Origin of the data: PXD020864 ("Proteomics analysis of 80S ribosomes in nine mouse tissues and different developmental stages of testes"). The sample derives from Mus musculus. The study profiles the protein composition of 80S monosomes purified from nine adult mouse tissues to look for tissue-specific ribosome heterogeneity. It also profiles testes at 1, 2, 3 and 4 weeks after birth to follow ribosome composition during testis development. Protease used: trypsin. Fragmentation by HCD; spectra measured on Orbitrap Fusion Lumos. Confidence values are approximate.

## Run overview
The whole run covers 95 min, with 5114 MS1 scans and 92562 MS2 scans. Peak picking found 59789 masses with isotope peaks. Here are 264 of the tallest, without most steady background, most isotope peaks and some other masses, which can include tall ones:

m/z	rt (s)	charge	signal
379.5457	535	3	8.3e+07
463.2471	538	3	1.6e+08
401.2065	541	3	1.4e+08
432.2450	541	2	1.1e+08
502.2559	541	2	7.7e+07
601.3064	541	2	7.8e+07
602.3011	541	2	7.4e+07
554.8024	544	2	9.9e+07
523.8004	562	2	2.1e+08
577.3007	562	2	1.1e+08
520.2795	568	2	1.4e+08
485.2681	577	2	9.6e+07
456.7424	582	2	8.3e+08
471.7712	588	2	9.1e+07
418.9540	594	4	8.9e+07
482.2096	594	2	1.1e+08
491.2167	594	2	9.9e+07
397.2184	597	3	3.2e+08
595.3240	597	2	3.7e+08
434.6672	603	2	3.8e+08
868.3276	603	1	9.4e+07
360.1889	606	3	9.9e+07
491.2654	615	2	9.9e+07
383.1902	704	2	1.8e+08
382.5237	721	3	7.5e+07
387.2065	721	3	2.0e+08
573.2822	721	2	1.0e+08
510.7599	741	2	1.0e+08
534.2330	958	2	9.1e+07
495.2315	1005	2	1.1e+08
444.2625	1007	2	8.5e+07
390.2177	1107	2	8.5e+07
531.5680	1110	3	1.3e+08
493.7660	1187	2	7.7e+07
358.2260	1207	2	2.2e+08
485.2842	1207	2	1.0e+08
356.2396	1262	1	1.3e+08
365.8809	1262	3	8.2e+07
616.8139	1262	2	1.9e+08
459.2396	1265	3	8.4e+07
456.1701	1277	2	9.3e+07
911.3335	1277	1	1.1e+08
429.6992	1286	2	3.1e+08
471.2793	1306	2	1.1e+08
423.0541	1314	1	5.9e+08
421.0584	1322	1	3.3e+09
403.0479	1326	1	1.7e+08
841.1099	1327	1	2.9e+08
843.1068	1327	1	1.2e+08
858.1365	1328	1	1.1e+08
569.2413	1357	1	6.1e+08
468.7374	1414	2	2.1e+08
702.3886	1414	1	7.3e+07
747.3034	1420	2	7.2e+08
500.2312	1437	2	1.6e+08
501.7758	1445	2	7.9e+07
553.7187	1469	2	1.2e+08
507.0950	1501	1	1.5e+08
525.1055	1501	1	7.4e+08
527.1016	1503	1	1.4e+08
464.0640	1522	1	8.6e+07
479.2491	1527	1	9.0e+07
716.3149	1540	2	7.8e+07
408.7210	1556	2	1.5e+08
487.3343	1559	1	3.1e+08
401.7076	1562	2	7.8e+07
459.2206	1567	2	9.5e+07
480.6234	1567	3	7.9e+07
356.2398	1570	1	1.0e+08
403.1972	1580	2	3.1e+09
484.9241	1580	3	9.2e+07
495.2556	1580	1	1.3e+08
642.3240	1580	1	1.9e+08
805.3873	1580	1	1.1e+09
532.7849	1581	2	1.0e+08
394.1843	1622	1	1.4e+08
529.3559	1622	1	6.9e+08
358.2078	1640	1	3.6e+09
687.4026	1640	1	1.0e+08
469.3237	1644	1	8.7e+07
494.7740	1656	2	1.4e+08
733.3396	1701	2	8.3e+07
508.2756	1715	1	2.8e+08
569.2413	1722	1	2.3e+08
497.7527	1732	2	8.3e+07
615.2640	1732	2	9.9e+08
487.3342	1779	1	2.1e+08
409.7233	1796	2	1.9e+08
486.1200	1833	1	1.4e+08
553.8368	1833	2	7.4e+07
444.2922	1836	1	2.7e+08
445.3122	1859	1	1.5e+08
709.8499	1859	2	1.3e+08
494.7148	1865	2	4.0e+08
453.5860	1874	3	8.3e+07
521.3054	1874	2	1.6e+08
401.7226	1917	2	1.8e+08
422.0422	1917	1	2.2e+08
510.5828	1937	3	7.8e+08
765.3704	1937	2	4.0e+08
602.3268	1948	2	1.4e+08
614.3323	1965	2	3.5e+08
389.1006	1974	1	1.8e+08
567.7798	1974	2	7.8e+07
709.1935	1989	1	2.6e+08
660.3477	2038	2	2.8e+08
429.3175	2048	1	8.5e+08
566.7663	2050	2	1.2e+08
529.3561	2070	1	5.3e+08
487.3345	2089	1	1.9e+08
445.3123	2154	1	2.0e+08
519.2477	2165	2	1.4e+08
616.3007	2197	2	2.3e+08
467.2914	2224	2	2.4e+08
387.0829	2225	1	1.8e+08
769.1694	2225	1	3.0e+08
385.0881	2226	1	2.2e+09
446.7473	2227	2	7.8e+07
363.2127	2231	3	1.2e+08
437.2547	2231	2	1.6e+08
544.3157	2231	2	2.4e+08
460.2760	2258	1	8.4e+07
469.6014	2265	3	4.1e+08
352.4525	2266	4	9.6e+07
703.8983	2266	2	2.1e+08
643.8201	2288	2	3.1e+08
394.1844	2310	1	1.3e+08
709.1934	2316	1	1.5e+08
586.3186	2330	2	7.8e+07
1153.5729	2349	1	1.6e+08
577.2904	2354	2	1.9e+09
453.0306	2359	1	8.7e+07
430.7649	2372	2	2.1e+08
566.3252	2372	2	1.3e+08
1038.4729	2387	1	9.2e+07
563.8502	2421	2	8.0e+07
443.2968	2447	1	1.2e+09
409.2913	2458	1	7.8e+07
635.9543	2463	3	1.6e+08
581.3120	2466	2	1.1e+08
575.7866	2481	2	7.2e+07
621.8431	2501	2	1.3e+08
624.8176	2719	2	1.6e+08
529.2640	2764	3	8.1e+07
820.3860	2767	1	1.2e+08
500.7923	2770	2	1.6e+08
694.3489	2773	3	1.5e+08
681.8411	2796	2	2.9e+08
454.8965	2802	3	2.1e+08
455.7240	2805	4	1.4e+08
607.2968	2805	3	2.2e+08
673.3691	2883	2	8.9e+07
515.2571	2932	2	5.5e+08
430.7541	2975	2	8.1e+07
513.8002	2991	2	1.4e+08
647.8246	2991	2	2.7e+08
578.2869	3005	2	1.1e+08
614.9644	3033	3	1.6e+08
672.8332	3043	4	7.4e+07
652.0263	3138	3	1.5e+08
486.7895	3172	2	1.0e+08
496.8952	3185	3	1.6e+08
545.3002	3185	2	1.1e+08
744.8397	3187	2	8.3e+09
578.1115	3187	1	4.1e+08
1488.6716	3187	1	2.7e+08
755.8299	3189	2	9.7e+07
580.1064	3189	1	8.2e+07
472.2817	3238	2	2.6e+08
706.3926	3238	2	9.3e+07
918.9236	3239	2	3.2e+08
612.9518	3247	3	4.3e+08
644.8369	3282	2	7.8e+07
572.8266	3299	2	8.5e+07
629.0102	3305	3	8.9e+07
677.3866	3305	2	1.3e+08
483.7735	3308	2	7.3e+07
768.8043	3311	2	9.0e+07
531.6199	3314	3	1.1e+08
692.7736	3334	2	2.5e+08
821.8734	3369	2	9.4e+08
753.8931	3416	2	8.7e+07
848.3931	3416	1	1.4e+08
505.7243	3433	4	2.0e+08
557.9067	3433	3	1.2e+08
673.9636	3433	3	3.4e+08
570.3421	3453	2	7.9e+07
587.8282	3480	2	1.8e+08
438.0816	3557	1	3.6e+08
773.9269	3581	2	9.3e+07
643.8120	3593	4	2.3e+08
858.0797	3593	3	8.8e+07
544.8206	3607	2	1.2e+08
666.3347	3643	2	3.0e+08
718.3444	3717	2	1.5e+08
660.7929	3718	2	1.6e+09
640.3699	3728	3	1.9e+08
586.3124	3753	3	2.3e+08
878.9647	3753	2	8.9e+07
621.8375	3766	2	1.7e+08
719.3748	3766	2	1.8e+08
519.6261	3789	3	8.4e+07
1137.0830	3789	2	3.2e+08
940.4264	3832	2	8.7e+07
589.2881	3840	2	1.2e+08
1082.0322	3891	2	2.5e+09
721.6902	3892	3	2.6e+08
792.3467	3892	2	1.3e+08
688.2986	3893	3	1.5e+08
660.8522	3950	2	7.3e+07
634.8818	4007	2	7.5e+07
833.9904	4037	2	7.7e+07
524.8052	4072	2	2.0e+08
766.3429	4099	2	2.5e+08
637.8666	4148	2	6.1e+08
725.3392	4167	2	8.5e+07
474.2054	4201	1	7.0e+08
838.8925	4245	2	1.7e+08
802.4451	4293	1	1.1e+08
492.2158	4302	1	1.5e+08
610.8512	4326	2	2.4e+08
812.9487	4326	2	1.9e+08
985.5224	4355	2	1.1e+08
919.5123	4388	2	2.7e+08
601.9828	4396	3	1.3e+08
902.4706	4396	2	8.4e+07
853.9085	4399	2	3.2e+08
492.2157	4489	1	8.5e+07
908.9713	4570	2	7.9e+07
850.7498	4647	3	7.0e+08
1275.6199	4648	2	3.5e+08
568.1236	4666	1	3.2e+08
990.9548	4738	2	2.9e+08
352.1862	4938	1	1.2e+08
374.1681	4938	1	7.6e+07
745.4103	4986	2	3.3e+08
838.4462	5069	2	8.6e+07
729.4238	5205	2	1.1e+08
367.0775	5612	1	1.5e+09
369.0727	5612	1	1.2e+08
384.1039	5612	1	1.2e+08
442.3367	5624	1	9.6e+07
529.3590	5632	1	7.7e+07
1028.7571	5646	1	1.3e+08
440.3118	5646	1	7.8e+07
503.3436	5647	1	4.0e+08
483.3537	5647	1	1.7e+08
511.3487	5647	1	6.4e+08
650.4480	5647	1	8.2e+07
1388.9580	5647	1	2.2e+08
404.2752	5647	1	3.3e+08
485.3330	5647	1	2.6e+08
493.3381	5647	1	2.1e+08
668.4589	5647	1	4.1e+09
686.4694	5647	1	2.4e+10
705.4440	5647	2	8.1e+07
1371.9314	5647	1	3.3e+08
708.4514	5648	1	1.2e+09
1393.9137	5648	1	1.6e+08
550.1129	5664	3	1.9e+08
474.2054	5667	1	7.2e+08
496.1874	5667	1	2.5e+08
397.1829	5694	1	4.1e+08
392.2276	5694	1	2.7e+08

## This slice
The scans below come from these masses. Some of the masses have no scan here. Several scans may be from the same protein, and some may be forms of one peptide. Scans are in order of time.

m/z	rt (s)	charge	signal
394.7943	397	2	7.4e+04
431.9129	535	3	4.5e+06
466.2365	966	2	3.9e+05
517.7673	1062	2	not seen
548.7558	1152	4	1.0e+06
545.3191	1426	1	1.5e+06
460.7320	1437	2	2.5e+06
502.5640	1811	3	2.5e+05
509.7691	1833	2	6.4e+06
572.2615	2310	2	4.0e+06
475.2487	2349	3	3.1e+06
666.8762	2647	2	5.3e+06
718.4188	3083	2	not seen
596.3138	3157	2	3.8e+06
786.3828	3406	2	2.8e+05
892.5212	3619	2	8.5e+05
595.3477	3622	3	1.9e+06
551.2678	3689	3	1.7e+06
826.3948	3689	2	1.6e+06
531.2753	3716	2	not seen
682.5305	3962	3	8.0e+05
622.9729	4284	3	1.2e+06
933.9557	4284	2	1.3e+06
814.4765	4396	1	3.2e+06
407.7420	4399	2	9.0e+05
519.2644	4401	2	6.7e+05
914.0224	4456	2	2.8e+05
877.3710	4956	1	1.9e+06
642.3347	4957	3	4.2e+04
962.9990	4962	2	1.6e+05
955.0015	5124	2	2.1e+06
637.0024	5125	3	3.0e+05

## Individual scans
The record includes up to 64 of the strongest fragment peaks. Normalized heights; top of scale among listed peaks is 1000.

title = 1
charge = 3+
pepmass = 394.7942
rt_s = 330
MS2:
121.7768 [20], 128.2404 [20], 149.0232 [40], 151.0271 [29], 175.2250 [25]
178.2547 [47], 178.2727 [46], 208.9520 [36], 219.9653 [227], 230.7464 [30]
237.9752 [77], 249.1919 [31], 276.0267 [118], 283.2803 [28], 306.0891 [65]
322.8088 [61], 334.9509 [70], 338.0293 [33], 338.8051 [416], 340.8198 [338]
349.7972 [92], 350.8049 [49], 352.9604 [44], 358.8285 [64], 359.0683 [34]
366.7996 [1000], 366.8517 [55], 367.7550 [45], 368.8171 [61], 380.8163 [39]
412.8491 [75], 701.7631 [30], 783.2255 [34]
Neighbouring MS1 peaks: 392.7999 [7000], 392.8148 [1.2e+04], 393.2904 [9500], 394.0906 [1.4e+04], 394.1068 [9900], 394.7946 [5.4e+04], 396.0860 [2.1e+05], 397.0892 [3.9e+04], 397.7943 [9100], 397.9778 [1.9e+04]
Annotated peaks: nothing assigned
Top hit: unknown

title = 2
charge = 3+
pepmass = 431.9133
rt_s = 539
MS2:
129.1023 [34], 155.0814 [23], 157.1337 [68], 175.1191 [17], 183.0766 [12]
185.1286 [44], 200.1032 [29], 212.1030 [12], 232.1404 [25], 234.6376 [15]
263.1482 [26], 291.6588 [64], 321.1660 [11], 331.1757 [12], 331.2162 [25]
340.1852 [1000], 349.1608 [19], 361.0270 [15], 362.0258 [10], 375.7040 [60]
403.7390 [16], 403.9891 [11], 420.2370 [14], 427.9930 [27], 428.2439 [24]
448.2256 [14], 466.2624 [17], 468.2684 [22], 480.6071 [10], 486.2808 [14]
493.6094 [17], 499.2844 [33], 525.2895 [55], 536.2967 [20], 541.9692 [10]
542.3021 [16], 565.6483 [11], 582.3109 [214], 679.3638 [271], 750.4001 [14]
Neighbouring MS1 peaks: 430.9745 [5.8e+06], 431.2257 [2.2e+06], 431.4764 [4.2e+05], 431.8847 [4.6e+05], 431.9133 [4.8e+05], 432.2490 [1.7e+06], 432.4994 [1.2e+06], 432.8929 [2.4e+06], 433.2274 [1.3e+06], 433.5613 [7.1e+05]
Annotated peaks: 175.1191 is y(1); 331.2162 is y(2); 525.2895 is b(5); 536.2967 is PGAGPR internal; 582.3109 is b(6); 679.3638 is b(7)
Top hit: LWPGAGPRAGRR (0.90)
From: VMA21 vacuolar H+-ATPase homolog (S. cerevisiae) (Vma21, F2Z447)

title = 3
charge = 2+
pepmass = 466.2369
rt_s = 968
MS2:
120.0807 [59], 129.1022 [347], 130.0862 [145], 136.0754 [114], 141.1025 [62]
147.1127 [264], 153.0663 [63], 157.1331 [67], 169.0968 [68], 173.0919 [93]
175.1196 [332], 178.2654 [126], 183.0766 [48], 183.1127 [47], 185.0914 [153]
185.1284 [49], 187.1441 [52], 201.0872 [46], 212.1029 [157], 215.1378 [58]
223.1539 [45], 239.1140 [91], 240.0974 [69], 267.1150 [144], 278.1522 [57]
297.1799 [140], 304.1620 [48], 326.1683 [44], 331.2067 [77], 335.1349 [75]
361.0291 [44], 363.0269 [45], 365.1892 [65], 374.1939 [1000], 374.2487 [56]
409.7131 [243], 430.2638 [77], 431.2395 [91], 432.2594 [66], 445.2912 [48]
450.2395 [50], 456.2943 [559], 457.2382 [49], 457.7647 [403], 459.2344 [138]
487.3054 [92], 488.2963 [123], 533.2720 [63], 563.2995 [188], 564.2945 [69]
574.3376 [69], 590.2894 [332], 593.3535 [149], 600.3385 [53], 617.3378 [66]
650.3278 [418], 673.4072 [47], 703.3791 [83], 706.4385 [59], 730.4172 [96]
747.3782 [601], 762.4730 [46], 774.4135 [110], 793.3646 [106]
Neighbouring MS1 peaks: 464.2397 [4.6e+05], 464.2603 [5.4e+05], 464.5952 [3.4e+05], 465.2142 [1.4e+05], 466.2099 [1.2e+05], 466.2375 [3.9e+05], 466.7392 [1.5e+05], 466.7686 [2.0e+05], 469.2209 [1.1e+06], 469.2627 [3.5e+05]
Annotated peaks: 175.1196 is y(1); 185.0914 is b(2); 304.1620 is y(2); 365.1892 is y(6)-H2O^2; 374.1939 is y(6)^2; 409.7131 is y(7)^2; 432.2594 is y(3); 457.2382 is prec-H2O^2; 563.2995 is y(4); 650.3278 is y(5); 747.3782 is y(6)
Top hit: (+42.01)-AAPSMKER (0.99)
From: Cytochrome c oxidase assembly factor 6 homolog (Coa6, Q8BGD8)

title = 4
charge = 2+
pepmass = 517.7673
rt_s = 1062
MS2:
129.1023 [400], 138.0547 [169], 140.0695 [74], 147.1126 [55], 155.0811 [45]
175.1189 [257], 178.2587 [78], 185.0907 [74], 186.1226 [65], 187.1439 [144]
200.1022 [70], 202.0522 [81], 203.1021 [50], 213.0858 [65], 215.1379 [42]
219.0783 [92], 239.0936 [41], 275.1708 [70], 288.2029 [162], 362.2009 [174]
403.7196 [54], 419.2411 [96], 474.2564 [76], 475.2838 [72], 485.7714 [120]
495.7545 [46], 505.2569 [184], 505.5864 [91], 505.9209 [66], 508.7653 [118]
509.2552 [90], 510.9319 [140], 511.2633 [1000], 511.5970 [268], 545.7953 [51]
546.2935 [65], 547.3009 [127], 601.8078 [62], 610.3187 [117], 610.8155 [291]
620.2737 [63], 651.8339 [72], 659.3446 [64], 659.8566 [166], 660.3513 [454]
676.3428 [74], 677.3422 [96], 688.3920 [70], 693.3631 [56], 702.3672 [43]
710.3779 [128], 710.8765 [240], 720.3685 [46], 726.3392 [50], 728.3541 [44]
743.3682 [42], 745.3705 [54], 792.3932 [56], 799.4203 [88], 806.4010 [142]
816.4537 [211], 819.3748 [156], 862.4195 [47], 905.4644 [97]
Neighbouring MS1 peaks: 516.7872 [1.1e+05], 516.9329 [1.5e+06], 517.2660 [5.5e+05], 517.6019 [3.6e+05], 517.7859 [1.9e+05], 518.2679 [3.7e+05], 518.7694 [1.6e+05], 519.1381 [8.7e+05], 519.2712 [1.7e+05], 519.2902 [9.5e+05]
Annotated peaks: 155.0811 is b(2)-CH4SO; 219.0783 is b(2); 275.1708 is y(3); 362.2009 is y(4); 475.2838 is y(5); 508.7653 is prec-H2O^2; 509.2552 is prec-NH3^2; 688.3920 is y(7); 799.4203 is y(8)-NH3; 816.4537 is y(8)
Top hit: AM(+15.99)QNVLSGKA (0.90)
From: NADH dehydrogenase [ubiquinone] 1 alpha subcomplex subunit 2 (Ndufa2, Q9CQ75)

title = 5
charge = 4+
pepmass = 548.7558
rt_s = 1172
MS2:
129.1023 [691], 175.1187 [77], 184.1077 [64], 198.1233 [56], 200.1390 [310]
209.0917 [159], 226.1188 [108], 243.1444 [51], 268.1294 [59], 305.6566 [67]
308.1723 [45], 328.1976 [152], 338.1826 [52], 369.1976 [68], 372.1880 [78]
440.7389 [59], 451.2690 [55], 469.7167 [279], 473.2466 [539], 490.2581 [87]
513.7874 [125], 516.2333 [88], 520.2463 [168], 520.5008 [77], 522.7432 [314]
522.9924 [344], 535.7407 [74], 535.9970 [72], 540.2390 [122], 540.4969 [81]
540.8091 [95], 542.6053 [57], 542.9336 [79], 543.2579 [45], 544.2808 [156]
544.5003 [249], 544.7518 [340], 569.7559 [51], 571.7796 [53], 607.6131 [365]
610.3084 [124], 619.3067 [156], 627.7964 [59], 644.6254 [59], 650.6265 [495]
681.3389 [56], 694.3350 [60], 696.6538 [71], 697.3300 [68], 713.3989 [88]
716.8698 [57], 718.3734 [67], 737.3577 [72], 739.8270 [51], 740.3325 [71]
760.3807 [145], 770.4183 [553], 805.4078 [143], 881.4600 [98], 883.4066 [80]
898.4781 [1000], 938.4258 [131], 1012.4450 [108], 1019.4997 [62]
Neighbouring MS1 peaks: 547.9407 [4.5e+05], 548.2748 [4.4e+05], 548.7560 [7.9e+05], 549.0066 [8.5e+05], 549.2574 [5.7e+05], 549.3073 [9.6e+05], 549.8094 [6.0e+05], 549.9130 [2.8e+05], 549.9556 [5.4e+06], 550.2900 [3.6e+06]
Annotated peaks: 175.1187 is y(1); 226.1188 is b(2)-NH3; 243.1444 is b(2); 305.6566 is y(5)^2; 372.1880 is b(3); 469.7167 is y(8)^2; 473.2466 is y(4); 520.2463 is y(17)^4; 520.5008 is y(17)^4+i; 544.5003 is prec-NH3^4; 544.7518 is prec-NH3^4+i; 569.7559 is y(10)^2; 607.6131 is y(15)^3; 610.3084 is y(5); 627.7964 is b(10)^2; 650.6265 is y(16)^3; 681.3389 is y(6); 739.8270 is y(13)^2; 740.3325 is y(13)^2+i; 938.4258 is y(8)
Top hit: NKEWRPQDAEPC(+57.02)AHPNSR (0.99)
From: Phosphoenolpyruvate carboxykinase, cytosolic [GTP] (Pck1, Q9Z2V4)

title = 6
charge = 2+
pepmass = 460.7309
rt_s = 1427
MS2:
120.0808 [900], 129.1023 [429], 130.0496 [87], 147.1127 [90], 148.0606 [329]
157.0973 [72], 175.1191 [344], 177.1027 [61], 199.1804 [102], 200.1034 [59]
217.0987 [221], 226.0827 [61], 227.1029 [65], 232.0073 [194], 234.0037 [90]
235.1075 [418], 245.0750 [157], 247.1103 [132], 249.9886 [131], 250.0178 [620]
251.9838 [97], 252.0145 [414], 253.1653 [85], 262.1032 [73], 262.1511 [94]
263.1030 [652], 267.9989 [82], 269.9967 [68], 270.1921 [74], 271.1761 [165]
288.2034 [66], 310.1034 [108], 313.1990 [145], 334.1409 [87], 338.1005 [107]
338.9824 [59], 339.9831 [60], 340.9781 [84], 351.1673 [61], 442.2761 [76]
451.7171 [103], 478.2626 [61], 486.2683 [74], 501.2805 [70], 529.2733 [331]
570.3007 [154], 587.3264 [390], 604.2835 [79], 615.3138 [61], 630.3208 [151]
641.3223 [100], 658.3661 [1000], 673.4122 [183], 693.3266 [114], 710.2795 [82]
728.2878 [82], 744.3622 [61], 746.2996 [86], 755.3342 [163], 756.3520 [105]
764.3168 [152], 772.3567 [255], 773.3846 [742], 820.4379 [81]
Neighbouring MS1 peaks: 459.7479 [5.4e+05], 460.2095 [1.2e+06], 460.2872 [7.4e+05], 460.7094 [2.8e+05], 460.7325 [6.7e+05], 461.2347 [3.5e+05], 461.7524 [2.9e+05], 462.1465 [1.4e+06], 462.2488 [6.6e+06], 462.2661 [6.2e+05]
Annotated peaks: 120.0808 is imm. F; 175.1191 is y(1); 200.1034 is AQ internal; 235.1075 is a(2); 263.1030 is b(2); 270.1921 is y(2)-H2O; 271.1761 is y(2)-NH3; 288.2034 is y(2); 334.1409 is b(3); 570.3007 is y(5)-NH3; 587.3264 is y(5); 658.3661 is y(6); 773.3846 is y(7)
Top hit: FDAQGNLR (0.98)
From: Phosphoenolpyruvate carboxykinase, cytosolic [GTP] (Pck1, Q9Z2V4)

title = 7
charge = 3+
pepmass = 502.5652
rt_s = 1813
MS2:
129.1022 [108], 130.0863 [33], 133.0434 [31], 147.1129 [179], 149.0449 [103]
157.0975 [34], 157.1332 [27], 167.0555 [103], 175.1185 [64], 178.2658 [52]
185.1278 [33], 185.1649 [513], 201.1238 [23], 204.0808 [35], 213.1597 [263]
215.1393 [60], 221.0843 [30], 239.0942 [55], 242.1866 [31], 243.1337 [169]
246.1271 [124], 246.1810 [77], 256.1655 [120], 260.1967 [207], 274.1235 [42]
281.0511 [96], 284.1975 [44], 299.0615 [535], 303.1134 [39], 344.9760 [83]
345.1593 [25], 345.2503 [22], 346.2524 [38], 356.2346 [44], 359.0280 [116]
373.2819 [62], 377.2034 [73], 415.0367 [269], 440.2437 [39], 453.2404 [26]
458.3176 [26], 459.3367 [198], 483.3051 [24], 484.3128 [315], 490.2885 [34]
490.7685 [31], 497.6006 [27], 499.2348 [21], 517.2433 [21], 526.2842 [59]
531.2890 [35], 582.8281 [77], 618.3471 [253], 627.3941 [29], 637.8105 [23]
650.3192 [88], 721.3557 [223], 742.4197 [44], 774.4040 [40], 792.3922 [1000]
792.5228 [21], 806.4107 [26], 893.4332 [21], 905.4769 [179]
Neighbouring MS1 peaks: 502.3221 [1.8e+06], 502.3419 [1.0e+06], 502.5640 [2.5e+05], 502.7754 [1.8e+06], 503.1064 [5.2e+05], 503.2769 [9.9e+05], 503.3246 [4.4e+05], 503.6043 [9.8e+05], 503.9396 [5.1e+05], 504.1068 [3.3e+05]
Annotated peaks: 133.0434 is a(1); 175.1185 is y(1); 204.0808 is a(2); 531.2890 is y(4); 637.8105 is y(11)^2; 774.4040 is y(7)
Top hit: C(+57.02)AFSHEGSVQLDR (0.65); alternatively none of these (0.35)
From: Cytochrome P450 4A12A (Cyp4a12a, Q91WL5) (or a close relative), if the peptide is right
Further peaks fit a co-eluting peptide: VLAAC(+57.02)LTEK (2+, m/z 502.78): 147.1129 is y(1); 213.1597 is b(2); 284.1975 is b(3); 377.2034 is y(3); 490.2885 is y(4); 650.3192 is y(5); 721.3557 is y(6); 792.3922 is y(7); 905.4769 is y(8)

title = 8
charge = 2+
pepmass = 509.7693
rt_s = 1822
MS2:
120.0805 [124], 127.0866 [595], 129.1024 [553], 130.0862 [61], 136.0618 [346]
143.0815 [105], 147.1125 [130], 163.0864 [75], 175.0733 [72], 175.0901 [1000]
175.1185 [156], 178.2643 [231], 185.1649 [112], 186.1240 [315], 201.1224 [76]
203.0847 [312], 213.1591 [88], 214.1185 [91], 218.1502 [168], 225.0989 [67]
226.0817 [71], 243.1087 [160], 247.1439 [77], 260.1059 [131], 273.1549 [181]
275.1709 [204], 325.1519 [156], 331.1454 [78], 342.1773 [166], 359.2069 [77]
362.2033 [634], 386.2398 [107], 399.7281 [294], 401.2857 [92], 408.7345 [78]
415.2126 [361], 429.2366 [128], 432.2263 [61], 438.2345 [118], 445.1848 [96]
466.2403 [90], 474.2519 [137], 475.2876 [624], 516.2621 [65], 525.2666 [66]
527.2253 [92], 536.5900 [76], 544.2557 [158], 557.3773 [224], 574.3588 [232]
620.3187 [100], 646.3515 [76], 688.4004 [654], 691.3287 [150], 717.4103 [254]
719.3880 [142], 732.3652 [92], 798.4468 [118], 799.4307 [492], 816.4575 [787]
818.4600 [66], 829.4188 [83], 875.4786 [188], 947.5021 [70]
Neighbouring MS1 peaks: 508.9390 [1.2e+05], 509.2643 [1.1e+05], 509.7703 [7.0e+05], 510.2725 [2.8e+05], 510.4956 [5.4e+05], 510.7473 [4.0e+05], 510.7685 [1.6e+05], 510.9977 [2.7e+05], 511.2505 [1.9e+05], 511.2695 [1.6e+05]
Against scan 4, this peptide measures about 16.00 Da lighter. The peaks in common include that scan's y(3), y(4), y(5), y(7) and y(8). Moved by the same mass: scan 4's b(2) to 203.0847.
Annotated peaks: 175.0901 is a(2); 185.1649 is VL-CO internal; 186.1240 is GK internal; 201.1224 is y(2)-NH3; 203.0847 is b(2); 213.1591 is VL internal; 214.1185 is NV internal; 218.1502 is y(2); 243.1087 is QN internal; 260.1059 is MQ internal; 273.1549 is SGK internal; 275.1709 is y(3); 331.1454 is b(3); 342.1773 is QNV internal; 362.2033 is y(4); 386.2398 is LSGK internal; 399.7281 is y(8)-H2O^2; 408.7345 is y(8)^2; 445.1848 is b(4); 474.2519 is y(9)^2; 475.2876 is y(5); 516.2621 is a(5); 527.2253 is b(5)-NH3; 544.2557 is b(5); 574.3588 is y(6); 688.4004 is y(7); 798.4468 is y(8)-H2O; 799.4307 is y(8)-NH3; 816.4575 is y(8); 947.5021 is y(9)
Top hit: AMQNVLSGKA (0.99)
From: NADH dehydrogenase [ubiquinone] 1 alpha subcomplex subunit 2 (Ndufa2, Q9CQ75)
Further peaks fit a co-eluting peptide: AAGTC(+57.02)GVLLR (2+, m/z 509.28): 143.0815 is b(2); 175.1185 is y(1); 401.2857 is y(3); 557.3773 is y(5); 717.4103 is y(6); 818.4600 is y(7); 875.4786 is y(8)

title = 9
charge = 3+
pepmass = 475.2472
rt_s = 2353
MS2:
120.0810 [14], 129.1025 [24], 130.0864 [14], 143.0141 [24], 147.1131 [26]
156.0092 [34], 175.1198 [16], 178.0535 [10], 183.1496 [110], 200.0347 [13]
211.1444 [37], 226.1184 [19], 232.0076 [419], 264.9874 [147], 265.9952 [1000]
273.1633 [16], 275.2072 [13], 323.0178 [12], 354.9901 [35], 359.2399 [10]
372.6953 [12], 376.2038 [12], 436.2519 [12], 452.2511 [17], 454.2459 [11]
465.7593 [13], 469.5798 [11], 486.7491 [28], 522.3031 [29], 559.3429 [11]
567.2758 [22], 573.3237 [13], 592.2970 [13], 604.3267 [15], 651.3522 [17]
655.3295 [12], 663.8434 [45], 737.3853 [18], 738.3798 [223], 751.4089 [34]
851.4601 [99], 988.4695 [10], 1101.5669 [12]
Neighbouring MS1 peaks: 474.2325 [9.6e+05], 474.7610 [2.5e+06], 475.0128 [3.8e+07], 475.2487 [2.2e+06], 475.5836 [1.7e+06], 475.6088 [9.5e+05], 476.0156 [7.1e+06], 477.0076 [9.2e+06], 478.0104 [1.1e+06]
Annotated peaks: 120.0810 is imm. F; 129.1025 is y(1)-H2O; 130.0864 is y(1)-NH3; 147.1131 is y(1); 372.6953 is b(7)^2; 436.2519 is b(4); 452.2511 is y(4); 469.5798 is prec-NH3^3; 486.7491 is b(9)^2; 567.2758 is y(5); 573.3237 is b(5); 655.3295 is y(12)-NH3^2; 663.8434 is y(12)^2; 737.3853 is y(7); 988.4695 is y(9); 1101.5669 is y(10)
Top hit: PPQLHNGLDFSAK (0.90)
From: Phosphoenolpyruvate carboxykinase, cytosolic [GTP] (Pck1, Q9Z2V4)

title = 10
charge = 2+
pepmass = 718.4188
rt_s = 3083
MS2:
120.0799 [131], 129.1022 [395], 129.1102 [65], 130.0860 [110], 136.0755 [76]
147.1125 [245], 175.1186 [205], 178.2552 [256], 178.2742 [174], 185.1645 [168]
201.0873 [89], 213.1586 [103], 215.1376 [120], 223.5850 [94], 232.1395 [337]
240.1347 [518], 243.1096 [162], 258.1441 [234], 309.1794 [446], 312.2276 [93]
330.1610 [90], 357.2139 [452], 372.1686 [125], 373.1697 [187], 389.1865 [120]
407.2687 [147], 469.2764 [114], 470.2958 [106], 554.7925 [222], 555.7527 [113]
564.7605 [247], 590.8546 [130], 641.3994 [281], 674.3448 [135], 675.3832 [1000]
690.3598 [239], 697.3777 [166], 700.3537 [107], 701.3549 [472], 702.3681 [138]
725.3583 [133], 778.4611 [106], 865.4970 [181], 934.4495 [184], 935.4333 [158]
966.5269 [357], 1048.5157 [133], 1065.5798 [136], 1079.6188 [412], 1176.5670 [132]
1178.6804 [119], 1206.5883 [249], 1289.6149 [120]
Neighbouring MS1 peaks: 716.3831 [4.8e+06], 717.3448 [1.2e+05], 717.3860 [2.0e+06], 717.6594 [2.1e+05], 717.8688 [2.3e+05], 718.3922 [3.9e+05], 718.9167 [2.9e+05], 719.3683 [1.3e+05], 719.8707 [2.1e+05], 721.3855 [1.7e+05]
Annotated peaks: 129.1022 is y(1)-H2O; 130.0860 is y(1)-NH3; 147.1125 is y(1); 240.1347 is b(2)-H2O; 258.1441 is b(2); 357.2139 is b(3); 470.2958 is b(4); 641.3994 is y(6); 778.4611 is y(7); 865.4970 is y(8); 966.5269 is y(9); 1079.6188 is y(10); 1178.6804 is y(11)
Top hit: (+43.01)-TIVITSHPGQIVK (0.90)
From: DnaJ homolog subfamily A member 1 (Dnaja1, P63037)

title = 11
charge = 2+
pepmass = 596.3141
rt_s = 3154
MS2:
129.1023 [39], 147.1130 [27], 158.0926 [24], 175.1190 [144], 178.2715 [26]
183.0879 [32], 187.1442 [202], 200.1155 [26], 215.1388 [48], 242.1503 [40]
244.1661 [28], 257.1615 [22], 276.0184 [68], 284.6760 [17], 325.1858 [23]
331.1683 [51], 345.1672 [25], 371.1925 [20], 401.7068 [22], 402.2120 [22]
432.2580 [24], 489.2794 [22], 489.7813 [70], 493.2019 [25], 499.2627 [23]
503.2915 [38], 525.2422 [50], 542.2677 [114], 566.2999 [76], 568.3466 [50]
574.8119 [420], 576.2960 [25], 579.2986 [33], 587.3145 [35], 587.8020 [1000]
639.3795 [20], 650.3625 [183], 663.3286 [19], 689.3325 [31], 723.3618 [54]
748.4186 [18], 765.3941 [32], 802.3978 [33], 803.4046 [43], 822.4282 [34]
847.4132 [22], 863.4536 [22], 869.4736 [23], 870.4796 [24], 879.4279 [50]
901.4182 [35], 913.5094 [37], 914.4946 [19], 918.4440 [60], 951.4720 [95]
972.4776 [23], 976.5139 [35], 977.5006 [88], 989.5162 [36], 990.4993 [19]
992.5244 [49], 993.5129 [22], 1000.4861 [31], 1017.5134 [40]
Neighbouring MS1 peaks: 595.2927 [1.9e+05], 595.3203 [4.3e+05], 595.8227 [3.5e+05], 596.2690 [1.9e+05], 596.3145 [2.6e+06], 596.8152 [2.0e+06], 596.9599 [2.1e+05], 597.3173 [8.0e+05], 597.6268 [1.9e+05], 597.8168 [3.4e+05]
Annotated peaks: 158.0926 is y(1)-NH3; 175.1190 is y(1); 200.1155 is b(1); 257.1615 is y(2)-NH3; 345.1672 is b(5)^2; 432.2580 is y(4); 503.2915 is y(5); 525.2422 is b(4)-NH3; 542.2677 is b(4); 587.3145 is prec-H2O^2; 587.8020 is prec-NH3^2; 650.3625 is y(6); 689.3325 is b(5); 765.3941 is y(7); 847.4132 is b(7); 879.4279 is y(8); 901.4182 is b(8)-NH3; 918.4440 is b(8); 989.5162 is a(9); 992.5244 is y(9); 1000.4861 is b(9)-NH3; 1017.5134 is b(9)
Top hit: (+43.01)-RLNDFASAVR (0.85); alternatively none of these (0.15)
From: Cytochrome c oxidase subunit 5A, mitochondrial (Cox5a, P12787)

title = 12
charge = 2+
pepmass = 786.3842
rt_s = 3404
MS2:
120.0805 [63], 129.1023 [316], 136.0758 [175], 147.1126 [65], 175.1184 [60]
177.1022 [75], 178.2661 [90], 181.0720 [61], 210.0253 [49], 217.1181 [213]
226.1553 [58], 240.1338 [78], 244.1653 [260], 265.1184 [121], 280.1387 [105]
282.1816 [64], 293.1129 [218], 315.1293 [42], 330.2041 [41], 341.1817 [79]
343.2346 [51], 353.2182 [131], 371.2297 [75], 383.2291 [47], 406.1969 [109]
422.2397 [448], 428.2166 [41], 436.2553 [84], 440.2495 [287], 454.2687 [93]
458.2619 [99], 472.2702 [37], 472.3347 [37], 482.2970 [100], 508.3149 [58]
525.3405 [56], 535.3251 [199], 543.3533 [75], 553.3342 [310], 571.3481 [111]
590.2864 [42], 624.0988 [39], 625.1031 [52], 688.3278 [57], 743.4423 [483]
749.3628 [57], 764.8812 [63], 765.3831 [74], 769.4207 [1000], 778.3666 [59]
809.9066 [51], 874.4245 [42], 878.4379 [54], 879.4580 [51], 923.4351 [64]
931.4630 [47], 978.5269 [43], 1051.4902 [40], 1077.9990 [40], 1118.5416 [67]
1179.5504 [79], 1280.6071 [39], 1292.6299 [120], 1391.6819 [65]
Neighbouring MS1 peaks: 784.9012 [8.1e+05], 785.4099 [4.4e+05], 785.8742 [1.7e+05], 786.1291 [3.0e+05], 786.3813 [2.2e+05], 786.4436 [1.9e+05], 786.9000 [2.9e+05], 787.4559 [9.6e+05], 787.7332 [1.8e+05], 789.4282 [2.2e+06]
Annotated peaks: 120.0805 is imm. F; 175.1184 is y(1); 181.0720 is b(1); 280.1387 is b(2); 590.2864 is y(5); 923.4351 is y(8); 1051.4902 is y(9); 1179.5504 is y(10); 1292.6299 is y(11); 1391.6819 is y(12)
Top hit: (+43.01)-HVLQQFADNDVSR (0.40); alternatively none of these (0.60)
From: Peroxisomal multifunctional enzyme type 2 (Hsd17b4, P51660), if the peptide is right

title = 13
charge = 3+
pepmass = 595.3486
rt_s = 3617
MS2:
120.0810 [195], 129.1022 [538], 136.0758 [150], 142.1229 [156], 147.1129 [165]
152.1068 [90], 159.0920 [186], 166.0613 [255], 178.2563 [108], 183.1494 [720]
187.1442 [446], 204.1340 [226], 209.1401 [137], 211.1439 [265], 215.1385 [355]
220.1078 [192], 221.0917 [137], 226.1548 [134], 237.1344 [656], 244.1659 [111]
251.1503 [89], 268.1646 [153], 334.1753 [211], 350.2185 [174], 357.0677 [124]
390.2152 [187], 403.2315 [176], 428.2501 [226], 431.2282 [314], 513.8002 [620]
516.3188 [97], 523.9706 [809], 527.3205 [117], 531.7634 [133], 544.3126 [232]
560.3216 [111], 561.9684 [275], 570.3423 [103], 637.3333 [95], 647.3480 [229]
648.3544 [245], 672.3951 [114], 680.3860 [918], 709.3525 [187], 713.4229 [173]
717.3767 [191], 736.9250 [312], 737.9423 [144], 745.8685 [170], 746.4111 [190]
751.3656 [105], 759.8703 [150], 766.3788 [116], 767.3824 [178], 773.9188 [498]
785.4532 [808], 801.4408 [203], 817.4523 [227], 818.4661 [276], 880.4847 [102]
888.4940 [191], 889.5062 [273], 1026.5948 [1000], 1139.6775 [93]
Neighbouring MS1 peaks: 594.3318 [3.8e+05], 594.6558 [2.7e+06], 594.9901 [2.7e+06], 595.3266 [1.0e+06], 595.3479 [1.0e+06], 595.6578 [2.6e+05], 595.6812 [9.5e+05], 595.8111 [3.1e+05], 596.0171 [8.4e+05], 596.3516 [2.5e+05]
Annotated peaks: 129.1022 is y(1)-H2O; 136.0758 is imm. Y; 147.1129 is y(1); 187.1442 is a(2); 215.1385 is b(2); 244.1659 is y(4)^2; 268.1646 is PIG internal; 334.1753 is IGY internal; 431.2282 is PIGY internal; 513.8002 is y(9)^2; 523.9706 is y(14)^3; 544.3126 is PIGYI internal; 570.3423 is y(10)^2; 680.3860 is y(12)^2; 736.9250 is y(13)^2; 785.4532 is y(14)^2; 801.4408 is y(7); 1026.5948 is y(9); 1139.6775 is y(10)
Top hit: LTPIGYIPKENALNLK (0.99)
From: Phosphoenolpyruvate carboxykinase, cytosolic [GTP] (Pck1, Q9Z2V4)

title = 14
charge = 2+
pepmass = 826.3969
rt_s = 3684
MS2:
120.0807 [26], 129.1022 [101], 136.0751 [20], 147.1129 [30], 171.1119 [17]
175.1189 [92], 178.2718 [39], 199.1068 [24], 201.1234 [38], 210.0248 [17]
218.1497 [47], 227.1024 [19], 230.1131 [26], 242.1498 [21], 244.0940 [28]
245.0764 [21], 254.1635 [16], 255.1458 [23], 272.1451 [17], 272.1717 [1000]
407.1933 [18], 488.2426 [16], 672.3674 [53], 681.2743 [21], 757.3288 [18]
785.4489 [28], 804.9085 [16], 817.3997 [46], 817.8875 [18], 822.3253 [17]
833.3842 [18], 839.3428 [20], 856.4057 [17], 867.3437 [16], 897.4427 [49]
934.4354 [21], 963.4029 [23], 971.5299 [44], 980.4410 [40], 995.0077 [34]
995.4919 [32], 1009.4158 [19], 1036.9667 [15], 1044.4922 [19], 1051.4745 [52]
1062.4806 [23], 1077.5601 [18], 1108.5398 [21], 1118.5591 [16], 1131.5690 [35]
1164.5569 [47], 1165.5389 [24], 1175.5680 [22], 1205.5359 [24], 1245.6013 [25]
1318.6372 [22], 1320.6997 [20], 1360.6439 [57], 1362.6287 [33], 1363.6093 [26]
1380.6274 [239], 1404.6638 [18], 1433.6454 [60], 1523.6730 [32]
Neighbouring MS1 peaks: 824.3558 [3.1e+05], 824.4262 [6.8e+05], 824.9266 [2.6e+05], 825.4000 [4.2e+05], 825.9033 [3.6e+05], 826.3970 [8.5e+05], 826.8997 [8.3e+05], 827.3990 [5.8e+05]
Annotated peaks: 136.0751 is imm. Y; 175.1189 is y(1); 254.1635 is y(2)-H2O; 255.1458 is y(2)-NH3; 272.1717 is y(2); 407.1933 is b(3); 488.2426 is y(4); 672.3674 is y(6); 681.2743 is b(5); 785.4489 is y(7); 817.3997 is prec-H2O^2; 817.8875 is prec-NH3^2; 867.3437 is b(6); 963.4029 is b(7)-NH3; 971.5299 is y(8); 980.4410 is b(7); 1051.4745 is b(8); 1131.5690 is y(9); 1164.5569 is b(9); 1245.6013 is y(10); 1360.6439 is y(11); 1362.6287 is b(11)-H2O; 1363.6093 is b(11)-NH3; 1380.6274 is b(11); 1523.6730 is y(12)
Top hit: KYDNC(+57.02)WLALTDPR (0.99)
From: Phosphoenolpyruvate carboxykinase, cytosolic [GTP] (Pck1, Q9Z2V4)

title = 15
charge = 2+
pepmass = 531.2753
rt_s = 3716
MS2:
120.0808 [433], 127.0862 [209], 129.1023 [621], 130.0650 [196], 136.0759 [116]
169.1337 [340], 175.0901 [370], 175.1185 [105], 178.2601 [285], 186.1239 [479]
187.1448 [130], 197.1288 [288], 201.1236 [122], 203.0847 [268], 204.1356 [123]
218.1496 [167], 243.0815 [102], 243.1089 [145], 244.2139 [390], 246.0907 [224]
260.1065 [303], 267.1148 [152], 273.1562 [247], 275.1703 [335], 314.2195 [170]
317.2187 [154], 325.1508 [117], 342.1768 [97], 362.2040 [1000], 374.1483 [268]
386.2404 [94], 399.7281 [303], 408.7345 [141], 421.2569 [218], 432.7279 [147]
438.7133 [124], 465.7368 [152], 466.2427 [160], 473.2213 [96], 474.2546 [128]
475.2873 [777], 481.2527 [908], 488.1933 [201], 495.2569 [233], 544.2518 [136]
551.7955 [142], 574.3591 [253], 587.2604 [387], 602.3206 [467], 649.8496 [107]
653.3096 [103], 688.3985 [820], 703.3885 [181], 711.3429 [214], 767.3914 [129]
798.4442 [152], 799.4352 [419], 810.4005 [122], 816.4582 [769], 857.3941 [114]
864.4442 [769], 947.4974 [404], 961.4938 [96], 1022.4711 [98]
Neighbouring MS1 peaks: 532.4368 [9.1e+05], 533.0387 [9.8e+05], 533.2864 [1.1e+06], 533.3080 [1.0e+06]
Compared with scan 8, this peptide measures about 43.01 Da heavier. Shared peaks include scan 8's y(4), y(5), y(6), y(7), y(8), y(8)^2, y(9) and y(9)^2. Shifted by that mass: that scan's b(2) to 246.0907, b(3) to 374.1483, b(4) to 488.1933, b(5) to 587.2604.
Annotated peaks: 186.1239 is GK internal; 201.1236 is y(2)-NH3; 218.1496 is y(2); 243.1089 is QN internal; 246.0907 is b(2); 260.1065 is MQ internal; 273.1562 is SGK internal; 275.1703 is y(3); 342.1768 is QNV internal; 362.2040 is y(4); 374.1483 is b(3); 386.2404 is LSGK internal; 399.7281 is y(8)-H2O^2; 408.7345 is y(8)^2; 465.7368 is y(9)-NH3^2; 466.2427 is y(9)-NH3^2+i; 473.2213 is MQNV internal; 474.2546 is y(9)^2; 475.2873 is y(5); 488.1933 is b(4); 574.3591 is y(6); 587.2604 is b(5); 688.3985 is y(7); 798.4442 is y(8)-H2O; 799.4352 is y(8)-NH3; 816.4582 is y(8); 947.4974 is y(9)
Top hit: (+43.01)-AMQNVLSGKA (0.85); alternatively none of these (0.15)
From: NADH dehydrogenase [ubiquinone] 1 alpha subcomplex subunit 2 (Ndufa2, Q9CQ75)

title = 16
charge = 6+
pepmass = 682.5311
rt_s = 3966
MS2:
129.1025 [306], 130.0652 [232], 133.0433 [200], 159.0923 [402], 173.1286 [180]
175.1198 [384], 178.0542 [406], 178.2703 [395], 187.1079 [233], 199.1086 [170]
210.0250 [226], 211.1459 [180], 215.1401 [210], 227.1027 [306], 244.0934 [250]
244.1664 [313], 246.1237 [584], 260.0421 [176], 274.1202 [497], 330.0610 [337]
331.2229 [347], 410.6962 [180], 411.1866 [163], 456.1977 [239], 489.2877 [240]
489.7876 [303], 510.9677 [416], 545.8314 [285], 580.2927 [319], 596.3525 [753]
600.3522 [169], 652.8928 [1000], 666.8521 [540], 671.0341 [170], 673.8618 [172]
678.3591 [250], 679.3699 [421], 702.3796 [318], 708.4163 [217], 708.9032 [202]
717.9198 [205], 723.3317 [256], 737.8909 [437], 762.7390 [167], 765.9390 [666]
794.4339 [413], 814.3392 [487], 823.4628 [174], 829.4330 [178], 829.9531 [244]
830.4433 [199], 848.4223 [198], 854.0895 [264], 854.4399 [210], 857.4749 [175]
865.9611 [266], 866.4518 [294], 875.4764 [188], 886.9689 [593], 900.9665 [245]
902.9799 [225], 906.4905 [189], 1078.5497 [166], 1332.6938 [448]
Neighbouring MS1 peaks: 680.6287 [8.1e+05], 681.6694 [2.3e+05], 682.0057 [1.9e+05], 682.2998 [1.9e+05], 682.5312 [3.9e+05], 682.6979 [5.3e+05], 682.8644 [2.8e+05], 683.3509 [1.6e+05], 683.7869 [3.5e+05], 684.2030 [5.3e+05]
Annotated peaks: 133.0433 is a(1); 159.0923 is imm. W; 175.1198 is y(1); 187.1079 is SV internal; 199.1086 is PE-CO internal; 211.1459 is PL internal; 215.1401 is LT internal; 227.1027 is PE internal; 246.1237 is a(2); 274.1202 is b(2); 331.2229 is y(2); 411.1866 is b(3); 456.1977 is b(8)^2; 489.2877 is y(8)^2; 489.7876 is y(8)^2+i; 510.9677 is y(13)^3; 545.8314 is y(9)^2; 596.3525 is y(10)^2; 652.8928 is y(11)^2; 679.3699 is prec-H2O^6; 708.4163 is y(12)-H2O^2; 708.9032 is y(12)-NH3^2; 765.9390 is y(13)^2; 794.4339 is b(14)^2; 814.3392 is b(7); 902.9799 is y(15)^2
Top hit: C(+57.02)LHSVGC(+57.02)PLPLKKPLVNNWAC(+57.02)NPELTLIAHLPDRR isolated at M+1 (0.85); alternatively none of these (0.15)
From: Phosphoenolpyruvate carboxykinase, cytosolic [GTP] (Pck1, Q9Z2V4)

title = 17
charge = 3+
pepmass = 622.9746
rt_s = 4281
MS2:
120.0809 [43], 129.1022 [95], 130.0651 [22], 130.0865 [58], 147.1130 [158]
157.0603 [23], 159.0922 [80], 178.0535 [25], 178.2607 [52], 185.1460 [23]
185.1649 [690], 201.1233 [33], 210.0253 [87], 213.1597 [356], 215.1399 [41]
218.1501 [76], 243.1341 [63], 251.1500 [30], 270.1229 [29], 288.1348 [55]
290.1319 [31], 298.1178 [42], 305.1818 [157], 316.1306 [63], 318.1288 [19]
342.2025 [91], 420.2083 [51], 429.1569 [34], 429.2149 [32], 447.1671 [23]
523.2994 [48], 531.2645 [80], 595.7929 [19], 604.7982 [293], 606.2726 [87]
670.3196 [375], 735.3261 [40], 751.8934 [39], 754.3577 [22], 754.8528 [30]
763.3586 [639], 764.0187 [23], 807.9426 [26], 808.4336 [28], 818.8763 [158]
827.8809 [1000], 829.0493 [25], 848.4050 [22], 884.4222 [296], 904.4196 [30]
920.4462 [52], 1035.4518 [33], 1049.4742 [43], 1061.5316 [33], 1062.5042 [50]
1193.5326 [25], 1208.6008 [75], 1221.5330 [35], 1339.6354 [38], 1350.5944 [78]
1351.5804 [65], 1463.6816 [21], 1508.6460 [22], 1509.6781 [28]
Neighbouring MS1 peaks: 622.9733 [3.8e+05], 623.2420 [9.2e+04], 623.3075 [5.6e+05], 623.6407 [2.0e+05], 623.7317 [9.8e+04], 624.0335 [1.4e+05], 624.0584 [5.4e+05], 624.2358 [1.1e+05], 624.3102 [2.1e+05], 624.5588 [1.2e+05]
Annotated peaks: 120.0809 is imm. F; 129.1022 is y(1)-H2O; 130.0865 is y(1)-NH3; 147.1130 is y(1); 159.0922 is imm. W; 185.1649 is a(2); 201.1233 is y(2)-NH3; 213.1597 is b(2); 215.1399 is LE-CO internal; 218.1501 is y(2); 243.1341 is LE internal; 288.1348 is EW-CO internal; 290.1319 is WM-CO internal; 298.1178 is EW-H2O internal; 305.1818 is y(3); 316.1306 is EW internal; 318.1288 is WM internal; 342.2025 is b(3); 420.2083 is y(4); 429.1569 is EWM-H2O internal; 429.2149 is LEW internal; 447.1671 is EWM internal; 531.2645 is y(10)^2; 595.7929 is y(11)-H2O^2; 604.7982 is y(11)^2; 606.2726 is y(6); 670.3196 is y(12)^2; 754.3577 is y(13)-H2O^2; 754.8528 is y(13)-NH3^2; 763.3586 is y(13)^2; 818.8763 is y(14)-H2O^2; 827.8809 is y(14)^2; 848.4050 is y(8); 884.4222 is y(15)^2; 1061.5316 is y(10); 1208.6008 is y(11); 1339.6354 is y(12)
Top hit: VLEWMFGRIEGEDSAK (0.99)
From: Phosphoenolpyruvate carboxykinase, cytosolic [GTP] (Pck1, Q9Z2V4)

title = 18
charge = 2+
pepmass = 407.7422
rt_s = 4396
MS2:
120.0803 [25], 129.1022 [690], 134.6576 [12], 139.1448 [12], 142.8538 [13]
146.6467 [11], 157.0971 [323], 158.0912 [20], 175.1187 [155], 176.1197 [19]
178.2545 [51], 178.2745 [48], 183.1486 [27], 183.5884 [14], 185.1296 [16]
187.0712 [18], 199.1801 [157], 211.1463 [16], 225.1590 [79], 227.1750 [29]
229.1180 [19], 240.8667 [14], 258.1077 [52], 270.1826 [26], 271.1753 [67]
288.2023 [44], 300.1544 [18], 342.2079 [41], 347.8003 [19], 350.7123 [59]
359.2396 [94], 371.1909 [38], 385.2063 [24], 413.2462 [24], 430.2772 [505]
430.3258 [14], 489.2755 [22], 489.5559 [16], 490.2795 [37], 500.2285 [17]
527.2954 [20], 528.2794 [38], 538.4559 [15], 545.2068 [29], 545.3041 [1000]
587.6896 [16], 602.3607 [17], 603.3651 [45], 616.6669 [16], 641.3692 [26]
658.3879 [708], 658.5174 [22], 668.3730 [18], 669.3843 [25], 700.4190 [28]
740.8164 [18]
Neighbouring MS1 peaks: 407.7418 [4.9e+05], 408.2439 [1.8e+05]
Annotated peaks: 129.1022 is a(1); 157.0971 is b(1); 158.0912 is y(1)-NH3; 175.1187 is y(1); 176.1197 is y(1)+i; 185.1296 is AL internal; 187.0712 is DA internal; 229.1180 is ID internal; 258.1077 is DAA internal; 270.1826 is b(2); 271.1753 is y(2)-NH3; 288.2023 is y(2); 300.1544 is IDA internal; 359.2396 is y(3); 371.1909 is IDAA internal; 385.2063 is b(3); 413.2462 is y(4)-NH3; 430.2772 is y(4); 527.2954 is y(5)-H2O; 528.2794 is y(5)-NH3; 545.3041 is y(5); 658.3879 is y(6)
Top hit: (+43.01)-IIDAALR (0.85); alternatively none of these (0.15)
From: Cytochrome c oxidase subunit 5A, mitochondrial (Cox5a, P12787)

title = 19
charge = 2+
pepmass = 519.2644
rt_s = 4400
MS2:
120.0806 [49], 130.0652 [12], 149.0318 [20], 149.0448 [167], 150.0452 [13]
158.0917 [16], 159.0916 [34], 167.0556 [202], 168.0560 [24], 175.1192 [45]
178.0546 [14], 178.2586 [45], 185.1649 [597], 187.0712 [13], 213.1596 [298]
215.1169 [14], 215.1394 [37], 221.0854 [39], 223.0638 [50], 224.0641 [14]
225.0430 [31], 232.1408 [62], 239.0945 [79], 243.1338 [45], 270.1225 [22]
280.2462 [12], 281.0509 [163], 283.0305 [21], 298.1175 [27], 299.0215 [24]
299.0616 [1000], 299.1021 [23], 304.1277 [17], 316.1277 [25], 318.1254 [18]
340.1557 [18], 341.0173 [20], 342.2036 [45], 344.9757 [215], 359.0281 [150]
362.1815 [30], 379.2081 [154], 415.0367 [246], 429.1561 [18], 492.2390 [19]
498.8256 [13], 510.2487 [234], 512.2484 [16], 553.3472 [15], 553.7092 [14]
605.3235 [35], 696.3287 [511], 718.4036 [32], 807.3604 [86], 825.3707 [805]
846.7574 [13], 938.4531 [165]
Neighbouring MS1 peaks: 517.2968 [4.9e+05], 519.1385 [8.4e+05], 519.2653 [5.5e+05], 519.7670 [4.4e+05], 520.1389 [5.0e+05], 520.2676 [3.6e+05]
Against scan 17, this peptide measures about 829.39 Da lighter. The peaks in common include that scan's b(2) and b(3). Moved by the same mass: scan 17's y(10) to 232.1408 (y(2) here), y(11) to 379.2081 (y(3) here), y(12) to 510.2487 (y(4) here).
Annotated peaks: 120.0806 is imm. F; 158.0917 is y(1)-NH3; 159.0916 is imm. W; 175.1192 is y(1); 185.1649 is a(2); 213.1596 is b(2); 215.1169 is y(2)-NH3; 215.1394 is LE-CO internal; 232.1408 is y(2); 243.1338 is LE internal; 298.1175 is EW-H2O internal; 316.1277 is EW internal; 318.1254 is WM internal; 340.1557 is y(5)-NH3^2; 342.2036 is b(3); 362.1815 is y(3)-NH3; 379.2081 is y(3); 492.2390 is y(4)-H2O; 510.2487 is y(4); 696.3287 is y(5); 807.3604 is y(6)-H2O; 825.3707 is y(6); 938.4531 is y(7)
Top hit: VLEWMFGR (0.99)
From: Phosphoenolpyruvate carboxykinase, cytosolic [GTP] (Pck1, Q9Z2V4)

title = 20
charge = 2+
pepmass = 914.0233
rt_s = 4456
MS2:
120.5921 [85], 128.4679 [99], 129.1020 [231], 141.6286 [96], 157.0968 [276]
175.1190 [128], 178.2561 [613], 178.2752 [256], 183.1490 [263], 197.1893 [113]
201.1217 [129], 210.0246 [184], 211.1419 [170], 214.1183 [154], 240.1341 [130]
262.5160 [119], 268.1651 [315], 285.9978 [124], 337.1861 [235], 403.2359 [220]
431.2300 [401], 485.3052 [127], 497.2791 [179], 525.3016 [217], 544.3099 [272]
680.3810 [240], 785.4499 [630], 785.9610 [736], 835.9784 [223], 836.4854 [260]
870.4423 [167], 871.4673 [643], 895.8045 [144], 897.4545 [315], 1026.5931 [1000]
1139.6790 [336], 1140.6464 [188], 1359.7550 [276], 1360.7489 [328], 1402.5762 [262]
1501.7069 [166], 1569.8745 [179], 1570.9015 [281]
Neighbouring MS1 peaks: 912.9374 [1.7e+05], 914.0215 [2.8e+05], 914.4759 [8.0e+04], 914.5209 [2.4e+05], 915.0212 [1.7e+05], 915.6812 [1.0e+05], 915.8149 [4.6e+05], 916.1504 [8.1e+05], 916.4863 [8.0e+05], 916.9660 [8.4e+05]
Annotated peaks: 129.1020 is a(1); 157.0968 is b(1); 240.1341 is b(2)-H2O; 268.1651 is PIG internal; 337.1861 is b(3)-H2O; 431.2300 is PIGY internal; 525.3016 is b(5); 544.3099 is PIGYI internal; 680.3810 is y(12)^2; 785.4499 is y(14)^2; 835.9784 is y(15)^2; 836.4854 is y(15)^2+i; 1026.5931 is b(9); 1139.6790 is y(10); 1359.7550 is y(12); 1360.7489 is y(12)+i; 1569.8745 is y(14)
Top hit: (+43.01)-LTPIGYIPKENALNLK (0.40); alternatively none of these (0.60)
From: Phosphoenolpyruvate carboxykinase, cytosolic [GTP] (Pck1, Q9Z2V4), if the peptide is right

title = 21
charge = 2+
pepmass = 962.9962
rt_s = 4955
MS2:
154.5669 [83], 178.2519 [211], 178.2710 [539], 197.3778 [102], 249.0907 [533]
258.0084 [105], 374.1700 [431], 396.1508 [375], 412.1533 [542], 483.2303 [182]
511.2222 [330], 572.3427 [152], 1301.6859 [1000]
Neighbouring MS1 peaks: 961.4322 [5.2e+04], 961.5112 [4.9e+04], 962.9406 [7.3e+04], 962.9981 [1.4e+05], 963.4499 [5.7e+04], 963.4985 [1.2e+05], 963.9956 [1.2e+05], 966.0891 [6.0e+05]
Annotated peaks: 249.0907 is b(2); 412.1533 is b(3); 483.2303 is a(4); 511.2222 is b(4); 572.3427 is y(6); 1301.6859 is y(13)
Top hit: TM(+15.99)YVIPFSMGPLGSPLAK (0.90)
From: Phosphoenolpyruvate carboxykinase, cytosolic [GTP] (Pck1, Q9Z2V4)

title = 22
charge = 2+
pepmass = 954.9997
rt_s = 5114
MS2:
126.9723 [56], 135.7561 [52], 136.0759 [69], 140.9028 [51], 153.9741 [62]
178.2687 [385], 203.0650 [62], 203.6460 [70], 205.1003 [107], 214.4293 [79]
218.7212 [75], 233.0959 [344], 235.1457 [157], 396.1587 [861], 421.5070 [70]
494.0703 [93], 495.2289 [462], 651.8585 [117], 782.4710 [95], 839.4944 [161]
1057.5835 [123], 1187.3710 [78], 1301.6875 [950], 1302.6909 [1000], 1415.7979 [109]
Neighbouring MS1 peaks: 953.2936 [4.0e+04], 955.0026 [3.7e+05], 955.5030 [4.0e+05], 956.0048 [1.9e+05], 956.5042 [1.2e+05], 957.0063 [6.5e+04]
Relative to scan 21, this peptide measures about 15.99 Da lighter. Recurring here: that scan's y(13). Moved by the same mass: that scan's b(2) to 233.0959, b(3) to 396.1587, b(4) to 495.2289.
Annotated peaks: 136.0759 is imm. Y; 205.1003 is a(2); 233.0959 is b(2); 396.1587 is b(3); 495.2289 is b(4); 782.4710 is y(8); 839.4944 is y(9); 1057.5835 is y(11); 1301.6875 is y(13); 1302.6909 is y(13)+i
Top hit: TMYVIPFSMGPLGSPLAK (0.90)
From: Phosphoenolpyruvate carboxykinase, cytosolic [GTP] (Pck1, Q9Z2V4)

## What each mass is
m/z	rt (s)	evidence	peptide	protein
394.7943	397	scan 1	unassigned	-
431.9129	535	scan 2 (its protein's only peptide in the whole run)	LWPGAGPRAGRR	Vma21 (rests on one peptide)
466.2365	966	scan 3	(+42.01)-AAPSMKER	Coa6
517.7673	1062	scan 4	AM(+15.99)QNVLSGKA	Ndufa2
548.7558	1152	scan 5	NKEWRPQDAEPC(+57.02)AHPNSR	Pck1
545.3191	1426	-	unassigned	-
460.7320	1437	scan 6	FDAQGNLR	Pck1
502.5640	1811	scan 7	C(+57.02)AFSHEGSVQLDR (uncertain)	Cyp4a12a (or a close relative), if the peptide is right
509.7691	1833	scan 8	AMQNVLSGKA	Ndufa2
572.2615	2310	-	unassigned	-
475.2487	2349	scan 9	PPQLHNGLDFSAK	Pck1
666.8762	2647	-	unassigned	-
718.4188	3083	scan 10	(+43.01)-TIVITSHPGQIVK	Dnaja1
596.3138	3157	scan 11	(+43.01)-RLNDFASAVR	Cox5a
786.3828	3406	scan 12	(+43.01)-HVLQQFADNDVSR (only a guess)	Hsd17b4, if the peptide is right
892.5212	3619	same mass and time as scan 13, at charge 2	LTPIGYIPKENALNLK	Pck1
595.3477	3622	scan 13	LTPIGYIPKENALNLK	Pck1
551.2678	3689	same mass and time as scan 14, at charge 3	KYDNC(+57.02)WLALTDPR	Pck1
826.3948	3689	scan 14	KYDNC(+57.02)WLALTDPR	Pck1
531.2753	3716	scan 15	(+43.01)-AMQNVLSGKA	Ndufa2
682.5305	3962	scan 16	C(+57.02)LHSVGC(+57.02)PLPLKKPLVNNWAC(+57.02)NPELTLIAHLPDRR isolated at M+1	Pck1
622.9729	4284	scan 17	VLEWMFGRIEGEDSAK	Pck1
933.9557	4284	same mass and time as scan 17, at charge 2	VLEWMFGRIEGEDSAK	Pck1
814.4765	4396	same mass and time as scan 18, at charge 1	(+43.01)-IIDAALR	Cox5a
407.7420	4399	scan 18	(+43.01)-IIDAALR	Cox5a
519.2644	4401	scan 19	VLEWMFGR	Pck1
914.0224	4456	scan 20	(+43.01)-LTPIGYIPKENALNLK (only a guess)	Pck1, if the peptide is right
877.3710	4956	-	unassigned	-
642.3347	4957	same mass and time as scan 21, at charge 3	TM(+15.99)YVIPFSMGPLGSPLAK	Pck1
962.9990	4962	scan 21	TM(+15.99)YVIPFSMGPLGSPLAK	Pck1
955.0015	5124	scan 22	TMYVIPFSMGPLGSPLAK	Pck1
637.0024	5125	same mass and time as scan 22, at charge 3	TMYVIPFSMGPLGSPLAK	Pck1

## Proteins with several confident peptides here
- Scans 5, 6, 9, 13, 14, 16, 17, 19, 21 and 22: 9 peptides of Phosphoenolpyruvate carboxykinase, cytosolic [GTP] (Pck1, Q9Z2V4). These scans cover residues 2-14, 71-83, 138-155, 192-226, 317-324, 388-405 and 536-567 of its 622 residues. Scan 20 may belong here too.
- Scans 11 and 18: 2 peptides of Cytochrome c oxidase subunit 5A, mitochondrial (Cox5a, P12787). These scans cover residues 84-90 and 94-103 of its 146 residues.